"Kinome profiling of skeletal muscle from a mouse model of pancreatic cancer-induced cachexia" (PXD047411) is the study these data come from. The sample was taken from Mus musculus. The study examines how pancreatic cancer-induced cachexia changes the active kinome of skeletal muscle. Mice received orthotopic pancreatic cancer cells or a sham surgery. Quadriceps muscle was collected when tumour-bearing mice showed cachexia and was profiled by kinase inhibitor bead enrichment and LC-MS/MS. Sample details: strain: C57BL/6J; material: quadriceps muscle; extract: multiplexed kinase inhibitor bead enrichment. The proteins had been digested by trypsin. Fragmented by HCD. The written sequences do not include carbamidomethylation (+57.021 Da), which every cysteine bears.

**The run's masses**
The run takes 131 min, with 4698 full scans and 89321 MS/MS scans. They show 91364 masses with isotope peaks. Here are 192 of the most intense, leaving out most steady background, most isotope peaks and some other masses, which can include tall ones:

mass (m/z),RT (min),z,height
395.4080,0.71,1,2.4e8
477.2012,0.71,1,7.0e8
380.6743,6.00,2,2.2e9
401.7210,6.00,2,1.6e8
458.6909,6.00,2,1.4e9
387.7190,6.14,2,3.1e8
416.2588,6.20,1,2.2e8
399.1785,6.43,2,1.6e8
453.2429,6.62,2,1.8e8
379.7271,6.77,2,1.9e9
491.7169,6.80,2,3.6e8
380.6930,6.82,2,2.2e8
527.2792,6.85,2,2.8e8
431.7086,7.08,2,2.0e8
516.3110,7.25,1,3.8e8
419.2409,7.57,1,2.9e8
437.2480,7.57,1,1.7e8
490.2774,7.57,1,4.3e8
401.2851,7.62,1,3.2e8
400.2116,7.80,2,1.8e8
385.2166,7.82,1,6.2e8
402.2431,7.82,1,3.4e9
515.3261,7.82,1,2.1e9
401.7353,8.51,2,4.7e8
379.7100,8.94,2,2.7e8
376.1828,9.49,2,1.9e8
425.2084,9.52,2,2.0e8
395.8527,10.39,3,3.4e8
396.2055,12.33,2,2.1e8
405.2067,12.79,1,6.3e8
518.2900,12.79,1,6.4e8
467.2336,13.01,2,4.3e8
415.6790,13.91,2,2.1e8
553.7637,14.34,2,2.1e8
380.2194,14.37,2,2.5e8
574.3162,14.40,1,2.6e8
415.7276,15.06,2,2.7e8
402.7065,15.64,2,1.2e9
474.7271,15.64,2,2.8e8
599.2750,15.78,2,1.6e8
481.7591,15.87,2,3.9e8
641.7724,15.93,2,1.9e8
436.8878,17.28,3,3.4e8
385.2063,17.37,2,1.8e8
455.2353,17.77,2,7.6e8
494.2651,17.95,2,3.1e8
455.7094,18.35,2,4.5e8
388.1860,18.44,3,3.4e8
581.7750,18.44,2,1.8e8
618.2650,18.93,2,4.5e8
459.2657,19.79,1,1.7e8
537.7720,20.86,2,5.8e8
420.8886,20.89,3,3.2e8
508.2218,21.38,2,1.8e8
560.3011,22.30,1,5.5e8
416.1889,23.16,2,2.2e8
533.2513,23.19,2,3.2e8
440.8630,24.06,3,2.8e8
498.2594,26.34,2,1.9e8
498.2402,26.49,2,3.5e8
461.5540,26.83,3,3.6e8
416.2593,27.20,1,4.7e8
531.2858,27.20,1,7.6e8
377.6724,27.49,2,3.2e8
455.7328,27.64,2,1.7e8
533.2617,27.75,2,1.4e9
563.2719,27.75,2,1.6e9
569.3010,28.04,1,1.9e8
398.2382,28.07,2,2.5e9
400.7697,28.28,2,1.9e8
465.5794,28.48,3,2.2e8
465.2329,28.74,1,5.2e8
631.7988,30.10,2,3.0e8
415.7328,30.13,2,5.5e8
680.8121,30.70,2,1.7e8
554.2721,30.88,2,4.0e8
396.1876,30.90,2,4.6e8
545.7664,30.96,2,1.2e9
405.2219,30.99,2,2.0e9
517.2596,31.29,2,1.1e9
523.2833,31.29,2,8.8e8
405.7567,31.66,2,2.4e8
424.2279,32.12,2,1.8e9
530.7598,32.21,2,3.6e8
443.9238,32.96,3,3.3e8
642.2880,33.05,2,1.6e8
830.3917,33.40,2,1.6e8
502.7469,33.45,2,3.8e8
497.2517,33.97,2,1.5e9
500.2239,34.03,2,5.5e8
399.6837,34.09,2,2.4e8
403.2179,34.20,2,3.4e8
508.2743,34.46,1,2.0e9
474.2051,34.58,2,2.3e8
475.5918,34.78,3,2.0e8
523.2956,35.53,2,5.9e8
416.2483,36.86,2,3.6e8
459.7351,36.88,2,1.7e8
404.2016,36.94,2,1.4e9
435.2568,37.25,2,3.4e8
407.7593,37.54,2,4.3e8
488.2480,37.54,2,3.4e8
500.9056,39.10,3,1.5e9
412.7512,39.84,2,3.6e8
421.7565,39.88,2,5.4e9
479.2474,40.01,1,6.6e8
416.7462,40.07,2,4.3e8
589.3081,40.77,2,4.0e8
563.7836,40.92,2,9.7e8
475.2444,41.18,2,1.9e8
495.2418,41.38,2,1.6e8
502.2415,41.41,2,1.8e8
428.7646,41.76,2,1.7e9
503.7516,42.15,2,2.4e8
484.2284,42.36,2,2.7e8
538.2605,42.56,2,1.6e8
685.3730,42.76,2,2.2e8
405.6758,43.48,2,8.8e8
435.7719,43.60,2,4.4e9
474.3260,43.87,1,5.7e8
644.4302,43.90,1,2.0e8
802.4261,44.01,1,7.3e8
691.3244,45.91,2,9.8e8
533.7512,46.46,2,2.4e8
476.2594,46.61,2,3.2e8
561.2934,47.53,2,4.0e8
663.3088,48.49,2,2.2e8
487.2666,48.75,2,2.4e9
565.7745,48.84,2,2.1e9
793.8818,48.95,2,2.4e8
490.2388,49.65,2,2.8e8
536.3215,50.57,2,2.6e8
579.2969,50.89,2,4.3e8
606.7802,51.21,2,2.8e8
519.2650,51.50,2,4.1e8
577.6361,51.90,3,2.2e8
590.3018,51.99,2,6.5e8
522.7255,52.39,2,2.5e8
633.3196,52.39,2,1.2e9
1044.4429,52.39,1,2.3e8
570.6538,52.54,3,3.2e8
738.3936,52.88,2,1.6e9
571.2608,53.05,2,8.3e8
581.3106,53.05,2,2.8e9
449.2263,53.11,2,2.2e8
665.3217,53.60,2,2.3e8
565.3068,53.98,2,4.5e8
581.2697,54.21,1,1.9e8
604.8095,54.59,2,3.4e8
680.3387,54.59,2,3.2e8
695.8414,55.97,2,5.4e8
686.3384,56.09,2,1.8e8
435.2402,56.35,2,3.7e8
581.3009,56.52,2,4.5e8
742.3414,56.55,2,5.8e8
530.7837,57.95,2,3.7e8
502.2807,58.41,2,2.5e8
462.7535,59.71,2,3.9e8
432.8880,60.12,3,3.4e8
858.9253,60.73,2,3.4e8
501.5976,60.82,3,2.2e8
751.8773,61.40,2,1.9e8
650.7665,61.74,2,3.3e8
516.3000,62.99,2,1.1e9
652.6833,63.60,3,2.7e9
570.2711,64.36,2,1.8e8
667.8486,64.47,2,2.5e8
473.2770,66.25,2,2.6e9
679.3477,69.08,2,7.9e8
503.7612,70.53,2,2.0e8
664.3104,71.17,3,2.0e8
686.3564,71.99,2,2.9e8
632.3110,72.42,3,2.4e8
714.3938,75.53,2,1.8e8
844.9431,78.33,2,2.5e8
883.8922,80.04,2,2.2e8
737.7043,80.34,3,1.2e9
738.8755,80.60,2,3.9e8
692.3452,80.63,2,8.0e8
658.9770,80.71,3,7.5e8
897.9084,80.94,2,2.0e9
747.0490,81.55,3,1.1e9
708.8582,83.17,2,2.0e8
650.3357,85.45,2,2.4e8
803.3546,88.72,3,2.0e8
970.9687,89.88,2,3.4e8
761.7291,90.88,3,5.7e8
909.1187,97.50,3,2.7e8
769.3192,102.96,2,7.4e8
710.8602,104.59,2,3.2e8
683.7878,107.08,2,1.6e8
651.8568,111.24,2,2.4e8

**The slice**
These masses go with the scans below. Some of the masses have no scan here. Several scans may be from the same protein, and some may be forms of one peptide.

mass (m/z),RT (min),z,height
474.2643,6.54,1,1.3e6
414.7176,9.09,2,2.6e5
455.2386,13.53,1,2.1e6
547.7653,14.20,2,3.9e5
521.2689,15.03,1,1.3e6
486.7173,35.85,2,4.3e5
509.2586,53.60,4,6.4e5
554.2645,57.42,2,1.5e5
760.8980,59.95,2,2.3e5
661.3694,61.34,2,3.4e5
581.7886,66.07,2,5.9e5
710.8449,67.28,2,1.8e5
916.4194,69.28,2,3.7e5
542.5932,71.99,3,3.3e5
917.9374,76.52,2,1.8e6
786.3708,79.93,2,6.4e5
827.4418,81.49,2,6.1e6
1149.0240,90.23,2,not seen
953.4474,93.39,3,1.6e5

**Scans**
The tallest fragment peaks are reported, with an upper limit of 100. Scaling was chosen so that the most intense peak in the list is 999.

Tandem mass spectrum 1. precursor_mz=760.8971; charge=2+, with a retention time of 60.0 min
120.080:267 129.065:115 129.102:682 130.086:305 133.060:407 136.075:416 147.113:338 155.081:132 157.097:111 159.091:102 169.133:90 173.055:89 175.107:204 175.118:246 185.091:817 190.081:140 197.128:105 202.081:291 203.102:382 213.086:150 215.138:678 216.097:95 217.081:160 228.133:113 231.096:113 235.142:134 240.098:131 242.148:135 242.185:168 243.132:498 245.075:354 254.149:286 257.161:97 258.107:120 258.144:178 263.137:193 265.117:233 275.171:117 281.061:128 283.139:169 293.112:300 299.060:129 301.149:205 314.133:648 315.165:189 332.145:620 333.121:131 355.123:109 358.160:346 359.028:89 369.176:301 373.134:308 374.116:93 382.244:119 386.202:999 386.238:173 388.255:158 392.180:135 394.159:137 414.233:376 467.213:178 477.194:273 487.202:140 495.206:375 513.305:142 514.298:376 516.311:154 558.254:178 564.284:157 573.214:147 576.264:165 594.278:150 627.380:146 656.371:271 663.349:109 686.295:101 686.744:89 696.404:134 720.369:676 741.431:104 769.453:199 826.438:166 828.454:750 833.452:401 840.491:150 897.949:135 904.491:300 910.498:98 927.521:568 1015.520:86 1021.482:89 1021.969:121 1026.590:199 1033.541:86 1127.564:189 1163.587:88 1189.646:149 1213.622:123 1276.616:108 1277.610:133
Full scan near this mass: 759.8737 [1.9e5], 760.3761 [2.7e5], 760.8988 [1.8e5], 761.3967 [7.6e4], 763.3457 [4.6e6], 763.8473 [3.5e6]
Peaks accounted for:
ion	m/z
y1+	133.060
y4+	386.202
y5+	514.298
y6+	627.380
y7+	741.431
y8+	828.454
y9+	927.521
y10+	1026.590
y11+	1189.646
b2+	203.102
b3+	332.145
b4+	495.206
b5+	594.278
y4-NH3+	369.176
y9-NH3+	910.498
b2-H2O+	185.091
b3-H2O+	314.133
b4-H2O+	477.194
b5-H2O+	576.264
a2+	175.107
a4+	467.213
internal PGV	254.149
internal VSN-H2O	283.139
internal VSN	301.149
internal SNL	315.165
internal KPGV	382.244
internal EYV	392.180
internal TEY	394.159
internal VSNL	414.233
Imm-Y	136.075
Possible identities: {"TTEYVVSNLKPGVN": 0.99}

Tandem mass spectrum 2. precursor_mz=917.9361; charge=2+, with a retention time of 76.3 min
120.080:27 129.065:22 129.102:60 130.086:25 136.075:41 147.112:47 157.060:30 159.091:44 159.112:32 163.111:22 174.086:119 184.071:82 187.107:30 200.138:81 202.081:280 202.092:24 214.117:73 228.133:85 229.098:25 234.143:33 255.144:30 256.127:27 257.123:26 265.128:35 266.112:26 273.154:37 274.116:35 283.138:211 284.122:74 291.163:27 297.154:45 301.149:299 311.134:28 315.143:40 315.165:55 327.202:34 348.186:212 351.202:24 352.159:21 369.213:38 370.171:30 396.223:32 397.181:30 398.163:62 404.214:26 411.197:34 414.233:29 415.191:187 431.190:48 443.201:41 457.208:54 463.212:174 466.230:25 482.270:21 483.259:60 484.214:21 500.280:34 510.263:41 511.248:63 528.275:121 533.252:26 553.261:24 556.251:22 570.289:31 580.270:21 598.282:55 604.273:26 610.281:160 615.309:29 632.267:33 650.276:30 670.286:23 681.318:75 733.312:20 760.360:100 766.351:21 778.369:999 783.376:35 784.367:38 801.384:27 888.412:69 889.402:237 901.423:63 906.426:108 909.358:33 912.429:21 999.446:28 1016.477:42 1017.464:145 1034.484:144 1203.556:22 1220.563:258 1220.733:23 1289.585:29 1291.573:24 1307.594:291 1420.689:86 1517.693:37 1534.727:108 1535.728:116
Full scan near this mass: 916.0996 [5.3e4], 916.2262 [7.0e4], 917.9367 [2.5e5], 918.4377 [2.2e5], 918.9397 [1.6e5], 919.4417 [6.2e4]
Peaks accounted for:
ion	m/z
y1+	147.112
y2+	234.143
y3+	291.163
y4+	348.186
y5+	463.212
y6+	610.281
y7+	681.318
y8+	778.369
y9+	906.426
y10+	1034.484
y11+	1220.563
y12+	1307.594
y13+	1420.689
y14+	1534.727
b2+	202.081
b3+	301.149
b4+	415.191
b5+	528.275
b6+	615.309
b7+	801.384
y1-H2O+	129.102
y1-NH3+	130.086
y8-H2O+	760.360
y9-H2O+	888.412
y9-NH3+	889.402
y10-H2O+	1016.477
y10-NH3+	1017.464
y12-H2O+	1289.585
y14-NH3+	1517.693
b2-H2O+	184.071
b3-H2O+	283.138
b3-NH3+	284.122
b4-H2O+	397.181
b4-NH3+	398.163
b5-H2O+	510.263
b5-NH3+	511.248
b6-NH3+	598.282
b7-H2O+	783.376
a2+	174.086
a3+	273.154
a5+	500.280
internal SV-CO	159.112
internal SV	187.107
internal NL-CO	200.138
internal VN	214.117
internal NL	228.133
internal QQ	257.123
internal SW	274.116
internal QPA	297.154
internal WQ	315.143
internal NLS	315.165
internal VNL	327.202
internal SVNL	414.233
internal PAFD	431.190
internal WQQ	443.201
Imm-F	120.080
Imm-W	159.091
y14+ isotope	1535.728
Possible identities: {"NSVNLSWQQPAFDGGSK": 0.99}

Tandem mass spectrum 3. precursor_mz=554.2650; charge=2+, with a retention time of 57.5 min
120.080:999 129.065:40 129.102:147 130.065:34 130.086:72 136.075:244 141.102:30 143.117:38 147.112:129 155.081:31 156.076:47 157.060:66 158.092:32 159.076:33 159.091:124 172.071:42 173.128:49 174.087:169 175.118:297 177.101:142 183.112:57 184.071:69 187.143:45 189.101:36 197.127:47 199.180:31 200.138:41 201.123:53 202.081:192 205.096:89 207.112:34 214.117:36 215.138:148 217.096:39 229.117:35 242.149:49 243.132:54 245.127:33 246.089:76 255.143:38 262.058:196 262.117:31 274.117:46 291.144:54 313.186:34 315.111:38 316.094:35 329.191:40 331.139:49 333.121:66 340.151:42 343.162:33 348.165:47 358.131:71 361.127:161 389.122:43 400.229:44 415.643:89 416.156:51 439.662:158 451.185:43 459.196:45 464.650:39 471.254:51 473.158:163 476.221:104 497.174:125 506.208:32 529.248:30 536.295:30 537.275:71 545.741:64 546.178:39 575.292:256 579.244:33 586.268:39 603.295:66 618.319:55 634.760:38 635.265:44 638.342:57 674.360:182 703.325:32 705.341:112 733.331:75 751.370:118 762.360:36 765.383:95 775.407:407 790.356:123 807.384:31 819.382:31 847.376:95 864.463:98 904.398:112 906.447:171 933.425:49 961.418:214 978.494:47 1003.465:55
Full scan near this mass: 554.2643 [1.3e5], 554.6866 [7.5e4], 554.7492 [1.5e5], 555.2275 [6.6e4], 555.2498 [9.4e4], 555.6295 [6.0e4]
Peaks accounted for:
ion	m/z
y1+	175.118
y3+	476.221
y4+	575.292
y5+	674.360
y6+	775.407
y7+	906.447
b2+	202.081
b3+	333.121
y1-NH3+	158.092
y3-NH3+	459.196
b2-H2O+	184.071
b3-H2O+	315.111
b3-NH3+	316.094
b4-H2O+	416.156
a2+	174.087
Imm-W	159.091
Possible identities: {"NSMTVVWDR": 0.99}

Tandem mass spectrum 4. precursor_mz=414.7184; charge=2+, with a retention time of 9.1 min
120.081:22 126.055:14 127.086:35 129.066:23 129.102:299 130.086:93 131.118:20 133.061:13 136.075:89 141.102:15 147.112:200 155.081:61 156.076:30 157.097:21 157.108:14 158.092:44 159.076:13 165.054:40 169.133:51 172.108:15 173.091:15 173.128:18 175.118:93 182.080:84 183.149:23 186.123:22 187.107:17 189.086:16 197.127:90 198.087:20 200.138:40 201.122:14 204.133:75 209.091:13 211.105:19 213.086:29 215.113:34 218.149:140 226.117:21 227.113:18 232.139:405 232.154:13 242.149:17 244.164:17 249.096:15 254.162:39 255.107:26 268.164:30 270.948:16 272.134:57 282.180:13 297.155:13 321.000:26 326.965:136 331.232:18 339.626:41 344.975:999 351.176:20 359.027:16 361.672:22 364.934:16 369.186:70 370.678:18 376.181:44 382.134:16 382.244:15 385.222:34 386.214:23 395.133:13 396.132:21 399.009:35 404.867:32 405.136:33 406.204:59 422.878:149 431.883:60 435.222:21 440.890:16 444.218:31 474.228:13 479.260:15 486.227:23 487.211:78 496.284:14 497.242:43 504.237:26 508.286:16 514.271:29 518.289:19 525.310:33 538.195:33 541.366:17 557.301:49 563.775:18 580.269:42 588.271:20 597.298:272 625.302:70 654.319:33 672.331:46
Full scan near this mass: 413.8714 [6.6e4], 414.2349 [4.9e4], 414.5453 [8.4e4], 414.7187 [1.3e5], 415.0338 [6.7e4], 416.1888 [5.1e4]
Peaks accounted for:
ion	m/z
y1+	175.118
y2+	232.139
y4+	444.218
y5+	557.301
y6+	672.331
b2+	272.134
b3+	385.222
b5+	597.298
b6+	654.319
y1-H2O+	157.108
y1-NH3+	158.092
y2-NH3+	215.113
b2-NH3+	255.107
b5-NH3+	580.269
p-NH3++	406.204
Possible identities: {"RDLPDGR": 0.99}
Probable co-eluting peptide: RPDQQLQGDGK [z=3] - y1+ 147.112, y2+ 204.133, b2+ 254.162, b3+ 369.186, y4+ 376.181, b4+ 497.242, y5+ 504.237, b5+ 625.302

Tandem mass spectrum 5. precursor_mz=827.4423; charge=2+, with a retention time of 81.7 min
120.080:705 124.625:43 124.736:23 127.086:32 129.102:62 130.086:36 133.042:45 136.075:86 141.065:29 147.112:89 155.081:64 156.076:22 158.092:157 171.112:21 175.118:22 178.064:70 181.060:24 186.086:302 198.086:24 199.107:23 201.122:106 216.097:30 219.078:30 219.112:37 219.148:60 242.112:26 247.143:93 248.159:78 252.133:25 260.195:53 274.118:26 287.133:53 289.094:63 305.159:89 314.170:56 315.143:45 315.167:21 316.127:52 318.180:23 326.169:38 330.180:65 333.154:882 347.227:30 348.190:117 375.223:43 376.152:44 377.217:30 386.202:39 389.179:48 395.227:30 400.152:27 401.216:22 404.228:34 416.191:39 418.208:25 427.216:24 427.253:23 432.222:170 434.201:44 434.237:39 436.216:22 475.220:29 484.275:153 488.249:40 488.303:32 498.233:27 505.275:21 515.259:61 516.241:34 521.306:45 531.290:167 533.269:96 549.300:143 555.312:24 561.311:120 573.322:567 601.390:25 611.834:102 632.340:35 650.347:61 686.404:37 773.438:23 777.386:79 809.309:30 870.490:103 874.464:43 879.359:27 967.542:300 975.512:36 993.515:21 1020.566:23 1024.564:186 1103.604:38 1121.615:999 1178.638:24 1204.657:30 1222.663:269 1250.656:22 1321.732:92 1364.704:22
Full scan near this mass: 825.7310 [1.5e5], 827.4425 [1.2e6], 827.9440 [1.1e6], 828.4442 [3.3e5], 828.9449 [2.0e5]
Peaks accounted for:
ion	m/z
y1+	147.112
y2+	248.159
y3+	347.227
y5+	573.322
y6+	686.404
y7+	773.438
y8+	870.490
y9+	967.542
y9++	484.275
y10+	1024.564
y11+	1121.615
y11++	561.311
y12+	1222.663
y12++	611.834
y13+	1321.732
b2+	186.086
b3+	333.154
b4+	432.222
b5+	533.269
y1-H2O+	129.102
y1-NH3+	130.086
y5-H2O+	555.312
y11-H2O+	1103.604
y12-H2O+	1204.657
b3-H2O+	315.143
b3-NH3+	316.127
b5-H2O+	515.259
b5-NH3+	516.241
a2+	158.092
a3+	305.159
a4+	404.228
a5+	505.275
internal PG-CO	127.086
internal PG	155.081
internal TP-CO	171.112
internal TP	199.107
internal VT	201.122
internal AF	219.112
internal FV-CO	219.148
internal FV	247.143
internal PGP	252.133
internal AFV	318.180
internal PEV	326.169
internal FVT-H2O	330.180
internal FVT	348.190
internal PPSI	395.227
internal SIPE	427.216
internal PGPPS	436.216
internal PGPPSI	549.300
Imm-F	120.080
Possible identities: {"NAFVTPGPPSIPEVTK": 0.99}

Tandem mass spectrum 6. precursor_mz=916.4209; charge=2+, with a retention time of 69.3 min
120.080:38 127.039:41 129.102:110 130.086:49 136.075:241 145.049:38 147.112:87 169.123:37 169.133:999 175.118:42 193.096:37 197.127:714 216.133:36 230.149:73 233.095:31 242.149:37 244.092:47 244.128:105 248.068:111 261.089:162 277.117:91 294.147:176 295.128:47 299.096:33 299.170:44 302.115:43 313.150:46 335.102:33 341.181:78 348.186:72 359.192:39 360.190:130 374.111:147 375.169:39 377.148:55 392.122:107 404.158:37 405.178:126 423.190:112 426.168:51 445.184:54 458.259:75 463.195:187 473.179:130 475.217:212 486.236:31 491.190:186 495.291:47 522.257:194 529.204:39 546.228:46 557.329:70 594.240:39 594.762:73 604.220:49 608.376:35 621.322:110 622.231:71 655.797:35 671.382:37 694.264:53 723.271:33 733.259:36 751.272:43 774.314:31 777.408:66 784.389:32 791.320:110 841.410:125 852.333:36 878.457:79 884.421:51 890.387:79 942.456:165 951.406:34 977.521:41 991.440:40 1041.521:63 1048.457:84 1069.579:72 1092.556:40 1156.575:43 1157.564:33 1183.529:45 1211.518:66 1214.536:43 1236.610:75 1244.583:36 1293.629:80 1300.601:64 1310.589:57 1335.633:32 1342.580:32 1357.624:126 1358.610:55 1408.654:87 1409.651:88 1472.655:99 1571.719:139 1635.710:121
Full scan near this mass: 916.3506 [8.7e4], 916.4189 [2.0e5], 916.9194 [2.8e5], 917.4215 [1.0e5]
Peaks accounted for:
ion	m/z
y1+	147.112
y2+	294.147
y3+	423.190
y4+	522.257
y5+	621.322
y6+	784.389
y7+	841.410
y8+	942.456
y9+	1041.521
y12+	1300.601
y13+	1357.624
y14+	1472.655
y15+	1635.710
b2+	197.127
b3+	360.190
b4+	475.217
b8+	791.320
b9+	890.387
b10+	991.440
b11+	1048.457
b12+	1211.518
b13+	1310.589
b14+	1409.651
y1-H2O+	129.102
y1-NH3+	130.086
y2-CH4SO+	230.149
y2-NH3+	277.117
y3-CH4SO+	359.192
y3-H2O+	405.178
y4-CH4SO+	458.259
y5-CH4SO+	557.329
y7-CH4SO+	777.408
y8-CH4SO+	878.457
y9-CH4SO+	977.521
y10-CH4SO+	1092.556
y12-CH4SO+	1236.610
y13-CH4SO+	1293.629
y14-CH4SO+	1408.654
y15-CH4SO+	1571.719
a2+	169.133
a12+	1183.529
p-CH4SO++	884.421
Imm-Y	136.075
Possible identities: {"PVYDGGSDVTGYVVEM(ox)K": 0.99}

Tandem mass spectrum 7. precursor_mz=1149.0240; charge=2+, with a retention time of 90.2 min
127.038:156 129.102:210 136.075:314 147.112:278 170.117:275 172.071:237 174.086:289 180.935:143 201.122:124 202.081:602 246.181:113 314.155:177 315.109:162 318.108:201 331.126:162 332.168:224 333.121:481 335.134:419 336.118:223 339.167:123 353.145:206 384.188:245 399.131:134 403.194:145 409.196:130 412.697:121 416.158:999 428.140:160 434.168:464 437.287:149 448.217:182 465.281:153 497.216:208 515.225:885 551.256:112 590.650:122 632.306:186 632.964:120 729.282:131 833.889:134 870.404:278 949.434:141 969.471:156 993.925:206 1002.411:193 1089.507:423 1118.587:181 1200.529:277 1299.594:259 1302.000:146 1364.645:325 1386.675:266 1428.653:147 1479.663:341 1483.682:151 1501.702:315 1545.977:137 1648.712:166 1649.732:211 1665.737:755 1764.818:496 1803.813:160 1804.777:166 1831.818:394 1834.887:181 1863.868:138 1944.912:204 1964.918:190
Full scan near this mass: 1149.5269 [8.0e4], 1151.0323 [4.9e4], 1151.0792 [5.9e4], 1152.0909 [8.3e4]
Compared with scan 3, this peptide measures about 1189.52 Da heavier. Shared peaks include scan 3's b2+ and b3+. Shifted by that mass: scan 3's y1+ to 1364.645 (y13+ here), y3+ to 1665.737 (y15+ here), y4+ to 1764.818 (y16+ here), y5+ to 1863.868 (y17+ here), y6+ to 1964.918 (y18+ here).
Peaks accounted for:
ion	m/z
y3+	353.145
y13+	1364.645
y14+	1479.663
y15+	1665.737
y16+	1764.818
y17+	1863.868
y18+	1964.918
b2+	202.081
b3+	333.121
b4+	434.168
b6+	632.306
b9+	1089.507
b12+	1386.675
b13+	1501.702
b17+	1831.818
b18+	1944.912
y3-H2O+	335.134
y3-NH3+	336.118
y4-H2O+	448.217
y15-NH3+	1648.712
b3-H2O+	315.109
b4-H2O+	416.158
b5-H2O+	515.225
b13-H2O+	1483.682
a2+	174.086
a17+	1803.813
internal NG	172.071
internal TV	201.122
internal GGSE	331.126
Imm-Y	136.075
Possible identities: {"NSMTVVWDRPTVDGGSEINGY": 0.99}

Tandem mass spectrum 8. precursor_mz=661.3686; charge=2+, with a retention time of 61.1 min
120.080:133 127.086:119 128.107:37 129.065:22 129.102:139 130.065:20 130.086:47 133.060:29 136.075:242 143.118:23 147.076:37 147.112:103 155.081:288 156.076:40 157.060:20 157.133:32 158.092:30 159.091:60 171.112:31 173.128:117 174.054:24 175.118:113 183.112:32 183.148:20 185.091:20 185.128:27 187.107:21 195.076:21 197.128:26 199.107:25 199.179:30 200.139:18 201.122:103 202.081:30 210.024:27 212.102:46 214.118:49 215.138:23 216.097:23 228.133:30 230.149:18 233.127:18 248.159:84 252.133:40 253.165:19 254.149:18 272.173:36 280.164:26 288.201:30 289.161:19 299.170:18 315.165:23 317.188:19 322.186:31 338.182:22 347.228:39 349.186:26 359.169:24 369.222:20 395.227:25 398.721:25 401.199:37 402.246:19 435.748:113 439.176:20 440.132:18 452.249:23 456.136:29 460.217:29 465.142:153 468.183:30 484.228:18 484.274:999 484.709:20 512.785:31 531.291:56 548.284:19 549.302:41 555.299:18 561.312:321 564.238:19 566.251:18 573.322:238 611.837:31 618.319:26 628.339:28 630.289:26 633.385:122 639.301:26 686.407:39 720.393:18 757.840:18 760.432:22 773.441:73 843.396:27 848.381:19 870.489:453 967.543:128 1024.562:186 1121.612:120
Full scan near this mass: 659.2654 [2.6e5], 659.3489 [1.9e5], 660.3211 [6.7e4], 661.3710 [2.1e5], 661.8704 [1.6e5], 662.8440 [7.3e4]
Relative to scan 5, the neutral mass is about 332.15 Da lighter. The peaks in common include scan 5's y7+, y8+, y9+, y9++, y10+, y11+, y11++ and y12++. Moved by the same mass: that scan's b5+ to 201.122 (b2+ here).
Peaks accounted for:
ion	m/z
y1+	147.112
y2+	248.159
y3+	347.228
y5+	573.322
y6+	686.407
y7+	773.441
y8+	870.489
y8++	435.748
y9+	967.543
y9++	484.274
y10+	1024.562
y10++	512.785
y11+	1121.612
y11++	561.312
y12++	611.837
b2+	201.122
b5+	452.249
b6+	549.302
y1-H2O+	129.102
y1-NH3+	130.086
y2-H2O+	230.149
b2-H2O+	183.112
b3-H2O+	280.164
b6-H2O+	531.291
b7-H2O+	618.319
a2+	173.128
internal PG-CO	127.086
internal PG	155.081
internal TP-CO	171.112
internal PS	185.091
internal TP	199.107
internal PGP	252.133
internal PGPP	349.186
internal PPSI	395.227
Possible identities: {"VTPGPPSIPEVTK": 0.99}

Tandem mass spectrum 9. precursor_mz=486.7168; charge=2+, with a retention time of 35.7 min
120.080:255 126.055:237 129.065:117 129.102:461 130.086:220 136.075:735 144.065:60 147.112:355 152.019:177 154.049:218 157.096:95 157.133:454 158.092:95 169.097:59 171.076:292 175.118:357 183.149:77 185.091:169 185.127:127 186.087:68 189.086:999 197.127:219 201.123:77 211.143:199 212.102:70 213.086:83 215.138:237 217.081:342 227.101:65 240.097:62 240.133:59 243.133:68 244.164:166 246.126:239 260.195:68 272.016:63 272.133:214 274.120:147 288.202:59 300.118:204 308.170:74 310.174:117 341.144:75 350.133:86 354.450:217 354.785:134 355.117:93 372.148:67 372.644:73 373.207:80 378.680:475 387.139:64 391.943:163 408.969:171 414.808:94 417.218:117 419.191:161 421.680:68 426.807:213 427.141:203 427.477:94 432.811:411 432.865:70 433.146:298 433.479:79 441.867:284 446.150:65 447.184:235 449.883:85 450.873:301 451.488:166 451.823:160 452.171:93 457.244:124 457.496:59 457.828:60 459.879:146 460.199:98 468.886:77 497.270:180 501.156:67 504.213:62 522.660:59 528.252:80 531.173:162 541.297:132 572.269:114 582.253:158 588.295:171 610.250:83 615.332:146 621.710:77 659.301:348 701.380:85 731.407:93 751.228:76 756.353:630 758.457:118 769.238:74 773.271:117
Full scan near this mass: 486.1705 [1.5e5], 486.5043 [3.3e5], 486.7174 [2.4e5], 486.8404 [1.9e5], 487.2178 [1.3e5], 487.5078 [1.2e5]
Peaks accounted for:
ion	m/z
y1+	147.112
y2+	310.174
y3+	457.244
y4+	572.269
y5+	659.301
y6+	756.353
y6++	378.680
b2+	217.081
y1-H2O+	129.102
y1-NH3+	130.086
a2+	189.086
internal PSD	300.118
internal SDF	350.133
internal PSDF	447.184
internal PSDFY	610.250
Imm-F	120.080
Imm-Y	136.075
Possible identities: {"SEPSDFYK": 0.99}

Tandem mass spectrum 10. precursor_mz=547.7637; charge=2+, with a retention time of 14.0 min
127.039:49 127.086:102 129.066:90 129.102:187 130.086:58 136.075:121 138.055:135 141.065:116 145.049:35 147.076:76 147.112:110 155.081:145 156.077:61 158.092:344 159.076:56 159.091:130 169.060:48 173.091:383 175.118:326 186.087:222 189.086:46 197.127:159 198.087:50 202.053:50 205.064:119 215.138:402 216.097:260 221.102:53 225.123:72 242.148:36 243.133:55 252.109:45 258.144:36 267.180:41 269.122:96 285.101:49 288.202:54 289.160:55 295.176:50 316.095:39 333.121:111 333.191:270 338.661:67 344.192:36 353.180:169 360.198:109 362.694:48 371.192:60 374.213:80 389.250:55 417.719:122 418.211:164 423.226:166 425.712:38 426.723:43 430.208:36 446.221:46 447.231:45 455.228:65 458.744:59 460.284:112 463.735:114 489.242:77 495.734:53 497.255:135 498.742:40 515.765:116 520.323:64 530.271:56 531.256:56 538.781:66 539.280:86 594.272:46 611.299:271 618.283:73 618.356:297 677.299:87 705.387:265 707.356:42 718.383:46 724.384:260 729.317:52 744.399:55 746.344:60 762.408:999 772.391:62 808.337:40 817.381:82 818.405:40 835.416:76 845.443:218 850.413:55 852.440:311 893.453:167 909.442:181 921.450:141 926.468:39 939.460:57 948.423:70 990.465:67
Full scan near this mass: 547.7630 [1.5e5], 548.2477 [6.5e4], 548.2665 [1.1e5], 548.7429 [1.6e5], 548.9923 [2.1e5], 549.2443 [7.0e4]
Peaks accounted for:
ion	m/z
y1+	175.118
y2+	288.202
y3+	389.250
y4+	460.284
y6+	618.356
y7+	705.387
y8+	762.408
y9+	909.442
y9++	455.228
b2+	186.087
b3+	333.121
y7-H2O++	344.192
y8-H2O+	744.399
y9-CH4SO+	845.443
y9-CH4SO++	423.226
y9-H2O++	446.221
b2-NH3+	169.060
b3-CH4SO+	269.122
b3-NH3+	316.095
a2+	158.092
p-CH4SO++	515.765
Possible identities: {"NAM(ox)GSASATIR": 0.99}
Probable co-eluting peptide: QSVNHQMAQEDAQR [z=3] - b2+ 216.097, y3+ 374.213, y4+ 489.242, y5+ 618.283, y6+ 746.344, y7+ 817.381, y8+ 948.423

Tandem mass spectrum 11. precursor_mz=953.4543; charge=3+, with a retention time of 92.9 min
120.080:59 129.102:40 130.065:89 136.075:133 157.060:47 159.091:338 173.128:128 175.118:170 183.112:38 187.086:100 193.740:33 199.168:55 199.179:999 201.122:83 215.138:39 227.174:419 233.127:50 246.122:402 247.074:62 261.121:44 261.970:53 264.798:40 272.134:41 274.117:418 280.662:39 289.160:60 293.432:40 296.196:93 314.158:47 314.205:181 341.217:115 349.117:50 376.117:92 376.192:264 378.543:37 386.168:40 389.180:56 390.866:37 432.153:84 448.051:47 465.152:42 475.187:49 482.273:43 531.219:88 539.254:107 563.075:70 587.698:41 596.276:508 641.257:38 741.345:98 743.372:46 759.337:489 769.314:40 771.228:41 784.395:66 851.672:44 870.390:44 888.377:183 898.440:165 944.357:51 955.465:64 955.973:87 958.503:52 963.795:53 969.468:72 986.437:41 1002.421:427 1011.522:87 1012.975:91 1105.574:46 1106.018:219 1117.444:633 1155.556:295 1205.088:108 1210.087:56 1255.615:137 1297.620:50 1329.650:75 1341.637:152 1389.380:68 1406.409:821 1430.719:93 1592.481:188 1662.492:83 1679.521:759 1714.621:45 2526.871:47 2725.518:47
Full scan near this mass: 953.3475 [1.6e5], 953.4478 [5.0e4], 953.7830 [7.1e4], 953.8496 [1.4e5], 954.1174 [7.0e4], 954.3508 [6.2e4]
Peaks accounted for:
ion	m/z
y1+	175.118
y6+	784.395
y7+	898.440
y8+	1011.522
y12+	1341.637
y17++	955.465
y18++	1012.975
y19++	1106.018
y20++	1155.556
y21++	1205.088
y22++	1255.615
b3+	349.117
b4-CH4SO+	386.168
b4-H2O+	432.153
b5-H2O+	531.219
Imm-F	120.080
Imm-Y	136.075
Imm-W	159.091
y17++ isotope	955.973
Possible identities: {"NSM(ox)TVVWDRPTVDGGSEINGYFLER": 0.90}
Probable co-eluting peptide: MDEVTADSVTLSWEPPK [z=2] - b2+ 247.074, y3+ 341.217, b3+ 376.117, b4+ 475.187, y6+ 743.372, y13+ 1430.719

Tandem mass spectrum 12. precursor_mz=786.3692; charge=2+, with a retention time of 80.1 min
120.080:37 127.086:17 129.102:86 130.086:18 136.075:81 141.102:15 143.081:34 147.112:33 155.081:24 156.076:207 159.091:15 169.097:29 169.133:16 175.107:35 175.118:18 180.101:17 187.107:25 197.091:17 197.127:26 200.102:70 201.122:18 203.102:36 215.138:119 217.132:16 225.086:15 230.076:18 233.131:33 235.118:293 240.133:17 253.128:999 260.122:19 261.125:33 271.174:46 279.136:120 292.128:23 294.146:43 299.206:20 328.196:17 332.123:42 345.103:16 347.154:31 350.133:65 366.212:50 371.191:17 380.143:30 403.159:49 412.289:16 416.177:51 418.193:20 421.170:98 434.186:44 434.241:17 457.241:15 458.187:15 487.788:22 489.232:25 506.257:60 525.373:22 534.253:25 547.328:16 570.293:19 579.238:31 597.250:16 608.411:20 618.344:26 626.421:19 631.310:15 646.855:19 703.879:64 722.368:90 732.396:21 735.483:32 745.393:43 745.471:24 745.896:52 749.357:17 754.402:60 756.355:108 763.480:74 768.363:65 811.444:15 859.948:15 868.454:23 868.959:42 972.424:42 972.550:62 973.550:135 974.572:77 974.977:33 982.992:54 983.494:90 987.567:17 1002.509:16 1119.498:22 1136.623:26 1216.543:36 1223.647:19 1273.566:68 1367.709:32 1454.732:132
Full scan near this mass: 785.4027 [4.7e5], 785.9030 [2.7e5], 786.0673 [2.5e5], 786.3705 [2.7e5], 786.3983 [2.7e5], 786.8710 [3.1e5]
Against scan 9, the neutral mass is about 599.30 Da heavier. Recurring here: scan 9's y1+, y3+ and y6+.
Peaks accounted for:
ion	m/z
y1+	147.112
y3+	457.241
y6+	756.355
y8+	972.424
y9+	1119.498
y10+	1216.543
y11+	1273.566
b2+	143.081
b3+	200.102
y1-H2O+	129.102
y1-NH3+	130.086
Imm-F	120.080
Imm-Y	136.075
Possible identities: {"AAGVGPFSEPSDFYK": 0.90}

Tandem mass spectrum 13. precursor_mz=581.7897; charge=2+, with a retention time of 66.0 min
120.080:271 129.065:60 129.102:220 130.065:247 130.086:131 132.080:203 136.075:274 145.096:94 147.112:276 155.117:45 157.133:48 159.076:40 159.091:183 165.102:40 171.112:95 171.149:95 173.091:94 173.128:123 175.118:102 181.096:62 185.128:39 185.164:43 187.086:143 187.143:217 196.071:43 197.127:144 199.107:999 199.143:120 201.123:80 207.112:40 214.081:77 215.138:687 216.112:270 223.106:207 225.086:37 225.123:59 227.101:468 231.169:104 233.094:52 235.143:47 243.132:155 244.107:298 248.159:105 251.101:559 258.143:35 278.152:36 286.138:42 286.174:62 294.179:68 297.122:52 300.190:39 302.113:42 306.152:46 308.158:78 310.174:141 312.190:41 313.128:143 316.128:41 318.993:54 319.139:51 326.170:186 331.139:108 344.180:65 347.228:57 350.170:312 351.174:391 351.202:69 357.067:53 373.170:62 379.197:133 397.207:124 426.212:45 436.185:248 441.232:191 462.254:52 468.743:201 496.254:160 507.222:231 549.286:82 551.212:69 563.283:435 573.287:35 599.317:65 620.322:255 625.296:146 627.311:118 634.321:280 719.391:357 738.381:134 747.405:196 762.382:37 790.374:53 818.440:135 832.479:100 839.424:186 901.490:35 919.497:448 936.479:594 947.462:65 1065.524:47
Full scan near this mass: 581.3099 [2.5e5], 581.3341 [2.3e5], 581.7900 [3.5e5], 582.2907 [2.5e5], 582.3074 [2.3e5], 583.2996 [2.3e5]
Peaks accounted for:
ion	m/z
y1+	147.112
y2+	310.174
y3+	496.254
y4+	625.296
y5+	738.381
y6+	839.424
y7+	936.479
y7++	468.743
y8+	1065.524
b2+	227.101
y1-H2O+	129.102
y1-NH3+	130.086
a2+	199.107
internal PTI-H2O	294.179
internal PTI	312.190
internal TIE-H2O	326.170
internal TIE	344.180
internal EPTI	441.232
internal PTIEW	627.311
internal PTIEWY	790.374
Imm-Y	136.075
Imm-W	159.091
Possible identities: {"PEPTIEWYK": 0.99}

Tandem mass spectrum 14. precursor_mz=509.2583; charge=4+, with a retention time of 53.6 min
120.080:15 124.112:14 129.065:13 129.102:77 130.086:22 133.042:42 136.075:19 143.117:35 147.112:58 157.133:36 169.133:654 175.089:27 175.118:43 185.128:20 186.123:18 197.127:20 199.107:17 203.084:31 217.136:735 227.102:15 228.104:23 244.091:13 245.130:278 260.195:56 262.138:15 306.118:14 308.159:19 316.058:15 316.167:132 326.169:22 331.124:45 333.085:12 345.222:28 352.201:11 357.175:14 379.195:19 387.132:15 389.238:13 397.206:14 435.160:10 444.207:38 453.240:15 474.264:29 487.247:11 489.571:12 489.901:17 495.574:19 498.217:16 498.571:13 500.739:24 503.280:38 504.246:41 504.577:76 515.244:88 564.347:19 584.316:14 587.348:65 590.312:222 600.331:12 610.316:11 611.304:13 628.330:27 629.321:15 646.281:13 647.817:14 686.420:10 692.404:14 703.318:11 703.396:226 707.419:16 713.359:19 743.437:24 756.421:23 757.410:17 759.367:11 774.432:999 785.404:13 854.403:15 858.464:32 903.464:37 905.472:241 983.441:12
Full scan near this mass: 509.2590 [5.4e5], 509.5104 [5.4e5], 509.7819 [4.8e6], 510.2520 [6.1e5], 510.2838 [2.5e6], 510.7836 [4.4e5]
Peaks accounted for:
ion	m/z
y1+	147.112
y2+	262.138
y6+	854.403
y7+	983.441
y10++	647.817
b2+	129.065
y1-H2O+	129.102
y1-NH3+	130.086
y4-H2O+	487.247
Imm-Y	136.075
Possible identities: {"AGISGKPEPTIEWYKDDK": 0.90}
Probable co-eluting peptide: LMALSNEIK [z=2] - b2+ 245.130, y2+ 260.195, b3+ 316.167, y3+ 389.238, y4+ 503.280, y5+ 590.312, y6+ 703.396, b7+ 759.367, y7+ 774.432, y8+ 905.472

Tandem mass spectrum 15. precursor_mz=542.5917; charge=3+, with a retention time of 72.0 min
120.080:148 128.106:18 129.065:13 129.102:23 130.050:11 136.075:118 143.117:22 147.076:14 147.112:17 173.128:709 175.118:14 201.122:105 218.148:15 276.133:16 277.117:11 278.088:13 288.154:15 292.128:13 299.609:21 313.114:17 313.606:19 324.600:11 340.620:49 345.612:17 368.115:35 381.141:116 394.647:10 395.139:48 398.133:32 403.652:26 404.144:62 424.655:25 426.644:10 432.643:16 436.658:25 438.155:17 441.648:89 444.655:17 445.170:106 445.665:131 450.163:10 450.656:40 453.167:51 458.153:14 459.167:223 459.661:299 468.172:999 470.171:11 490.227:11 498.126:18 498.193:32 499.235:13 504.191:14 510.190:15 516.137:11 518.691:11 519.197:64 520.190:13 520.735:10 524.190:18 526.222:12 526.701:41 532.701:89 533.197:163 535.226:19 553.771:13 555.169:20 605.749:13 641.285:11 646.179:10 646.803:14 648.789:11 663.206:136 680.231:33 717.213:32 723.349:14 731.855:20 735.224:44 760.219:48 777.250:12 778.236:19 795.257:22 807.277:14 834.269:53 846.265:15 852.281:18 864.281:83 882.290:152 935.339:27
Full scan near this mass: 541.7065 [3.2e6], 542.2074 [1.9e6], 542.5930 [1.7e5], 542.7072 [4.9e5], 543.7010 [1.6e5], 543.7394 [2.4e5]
Peaks accounted for:
ion	m/z
y1+	147.112
y2+	218.148
y10++	553.771
y12++	646.803
y14++	731.855
y1-H2O+	129.102
y2-NH3+	201.122
Imm-Y	136.075
Possible identities: {"YGIGEPLESEPVVAK + a calcium ion in place of two protons (+37.947 Da) (site open)": 0.25}

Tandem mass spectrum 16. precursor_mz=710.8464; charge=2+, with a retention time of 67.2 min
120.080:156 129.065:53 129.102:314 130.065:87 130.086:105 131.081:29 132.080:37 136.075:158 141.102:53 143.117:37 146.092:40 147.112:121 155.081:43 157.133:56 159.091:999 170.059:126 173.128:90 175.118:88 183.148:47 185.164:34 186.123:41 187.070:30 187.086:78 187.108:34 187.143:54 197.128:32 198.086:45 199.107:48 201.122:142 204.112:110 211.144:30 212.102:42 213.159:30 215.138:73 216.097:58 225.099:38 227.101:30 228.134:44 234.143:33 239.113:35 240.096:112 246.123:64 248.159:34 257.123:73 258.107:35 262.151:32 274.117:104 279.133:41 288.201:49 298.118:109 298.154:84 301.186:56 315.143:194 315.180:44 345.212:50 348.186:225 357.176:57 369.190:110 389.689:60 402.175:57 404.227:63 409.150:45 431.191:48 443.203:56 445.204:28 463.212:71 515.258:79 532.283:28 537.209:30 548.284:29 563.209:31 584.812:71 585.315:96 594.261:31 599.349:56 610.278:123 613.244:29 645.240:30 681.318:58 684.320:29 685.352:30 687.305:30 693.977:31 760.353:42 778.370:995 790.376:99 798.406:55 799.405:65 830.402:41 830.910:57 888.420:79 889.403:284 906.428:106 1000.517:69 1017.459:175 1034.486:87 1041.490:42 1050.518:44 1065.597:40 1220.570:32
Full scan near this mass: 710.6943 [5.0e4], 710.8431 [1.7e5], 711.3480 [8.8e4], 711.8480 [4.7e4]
Relative to scan 2, this peptide measures about 414.18 Da lighter. Shared peaks include scan 2's y4+, y5+, y6+, y7+, y8+, y9+, y10+ and y11+.
Peaks accounted for:
ion	m/z
y1+	147.112
y2+	234.143
y4+	348.186
y5+	463.212
y6+	610.278
y7+	681.318
y8+	778.370
y8++	389.689
y9+	906.428
y10+	1034.486
y11+	1220.570
b2+	201.122
b4+	515.258
y1-H2O+	129.102
y1-NH3+	130.086
y5-H2O+	445.204
y8-H2O+	760.353
y9-H2O+	888.420
y9-NH3+	889.403
y10-NH3+	1017.459
b3-H2O+	369.190
a2+	173.128
internal SW-CO	246.123
internal QQ	257.123
internal SW	274.117
internal WQ	315.143
internal SWQ	402.175
internal PAFD	431.191
internal WQQ	443.203
Imm-F	120.080
Imm-W	159.091
Possible identities: {"LSWQQPAFDGGSK": 0.99}

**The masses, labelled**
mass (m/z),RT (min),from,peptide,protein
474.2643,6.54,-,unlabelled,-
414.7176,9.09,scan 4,RDLPDGR,Ttn
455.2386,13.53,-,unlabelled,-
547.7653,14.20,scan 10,NAM(ox)GSASATIR,Ttn
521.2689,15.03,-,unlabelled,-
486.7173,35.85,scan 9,SEPSDFYK,Ttn
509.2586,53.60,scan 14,AGISGKPEPTIEWYKDDK,Ttn
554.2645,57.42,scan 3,NSMTVVWDR,Ttn
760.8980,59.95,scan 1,TTEYVVSNLKPGVN,Ttn
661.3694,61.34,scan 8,VTPGPPSIPEVTK,Ttn
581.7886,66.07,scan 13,PEPTIEWYK,Ttn
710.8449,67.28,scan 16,LSWQQPAFDGGSK,Ttn
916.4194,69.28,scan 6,PVYDGGSDVTGYVVEM(ox)K,Ttn
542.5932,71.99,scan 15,YGIGEPLESEPVVAK + a calcium ion in place of two protons (+37.947 Da) (site open) (only a guess),"Ttn, if the peptide is right"
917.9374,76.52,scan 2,NSVNLSWQQPAFDGGSK,Ttn
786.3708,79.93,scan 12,AAGVGPFSEPSDFYK,Ttn
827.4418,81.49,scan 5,NAFVTPGPPSIPEVTK,Ttn
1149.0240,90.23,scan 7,NSMTVVWDRPTVDGGSEINGY,Ttn
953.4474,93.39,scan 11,NSM(ox)TVVWDRPTVDGGSEINGYFLER,Ttn

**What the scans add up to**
- Scans 1, 2, 3, 4, 5, 6, 7, 8, 9, 10, 11, 12, 13, 14 and 16: 15 peptides of Titin (Ttn, A2ASS6). These scans cover residues 28571-28587, 28596-28602, 28683-28700, 28738-28748, 28850-28865, 28869-28893, 28934-28948, 28979-28995 and 29013-29026 of its 35213 residues. Scan 15 may belong here too.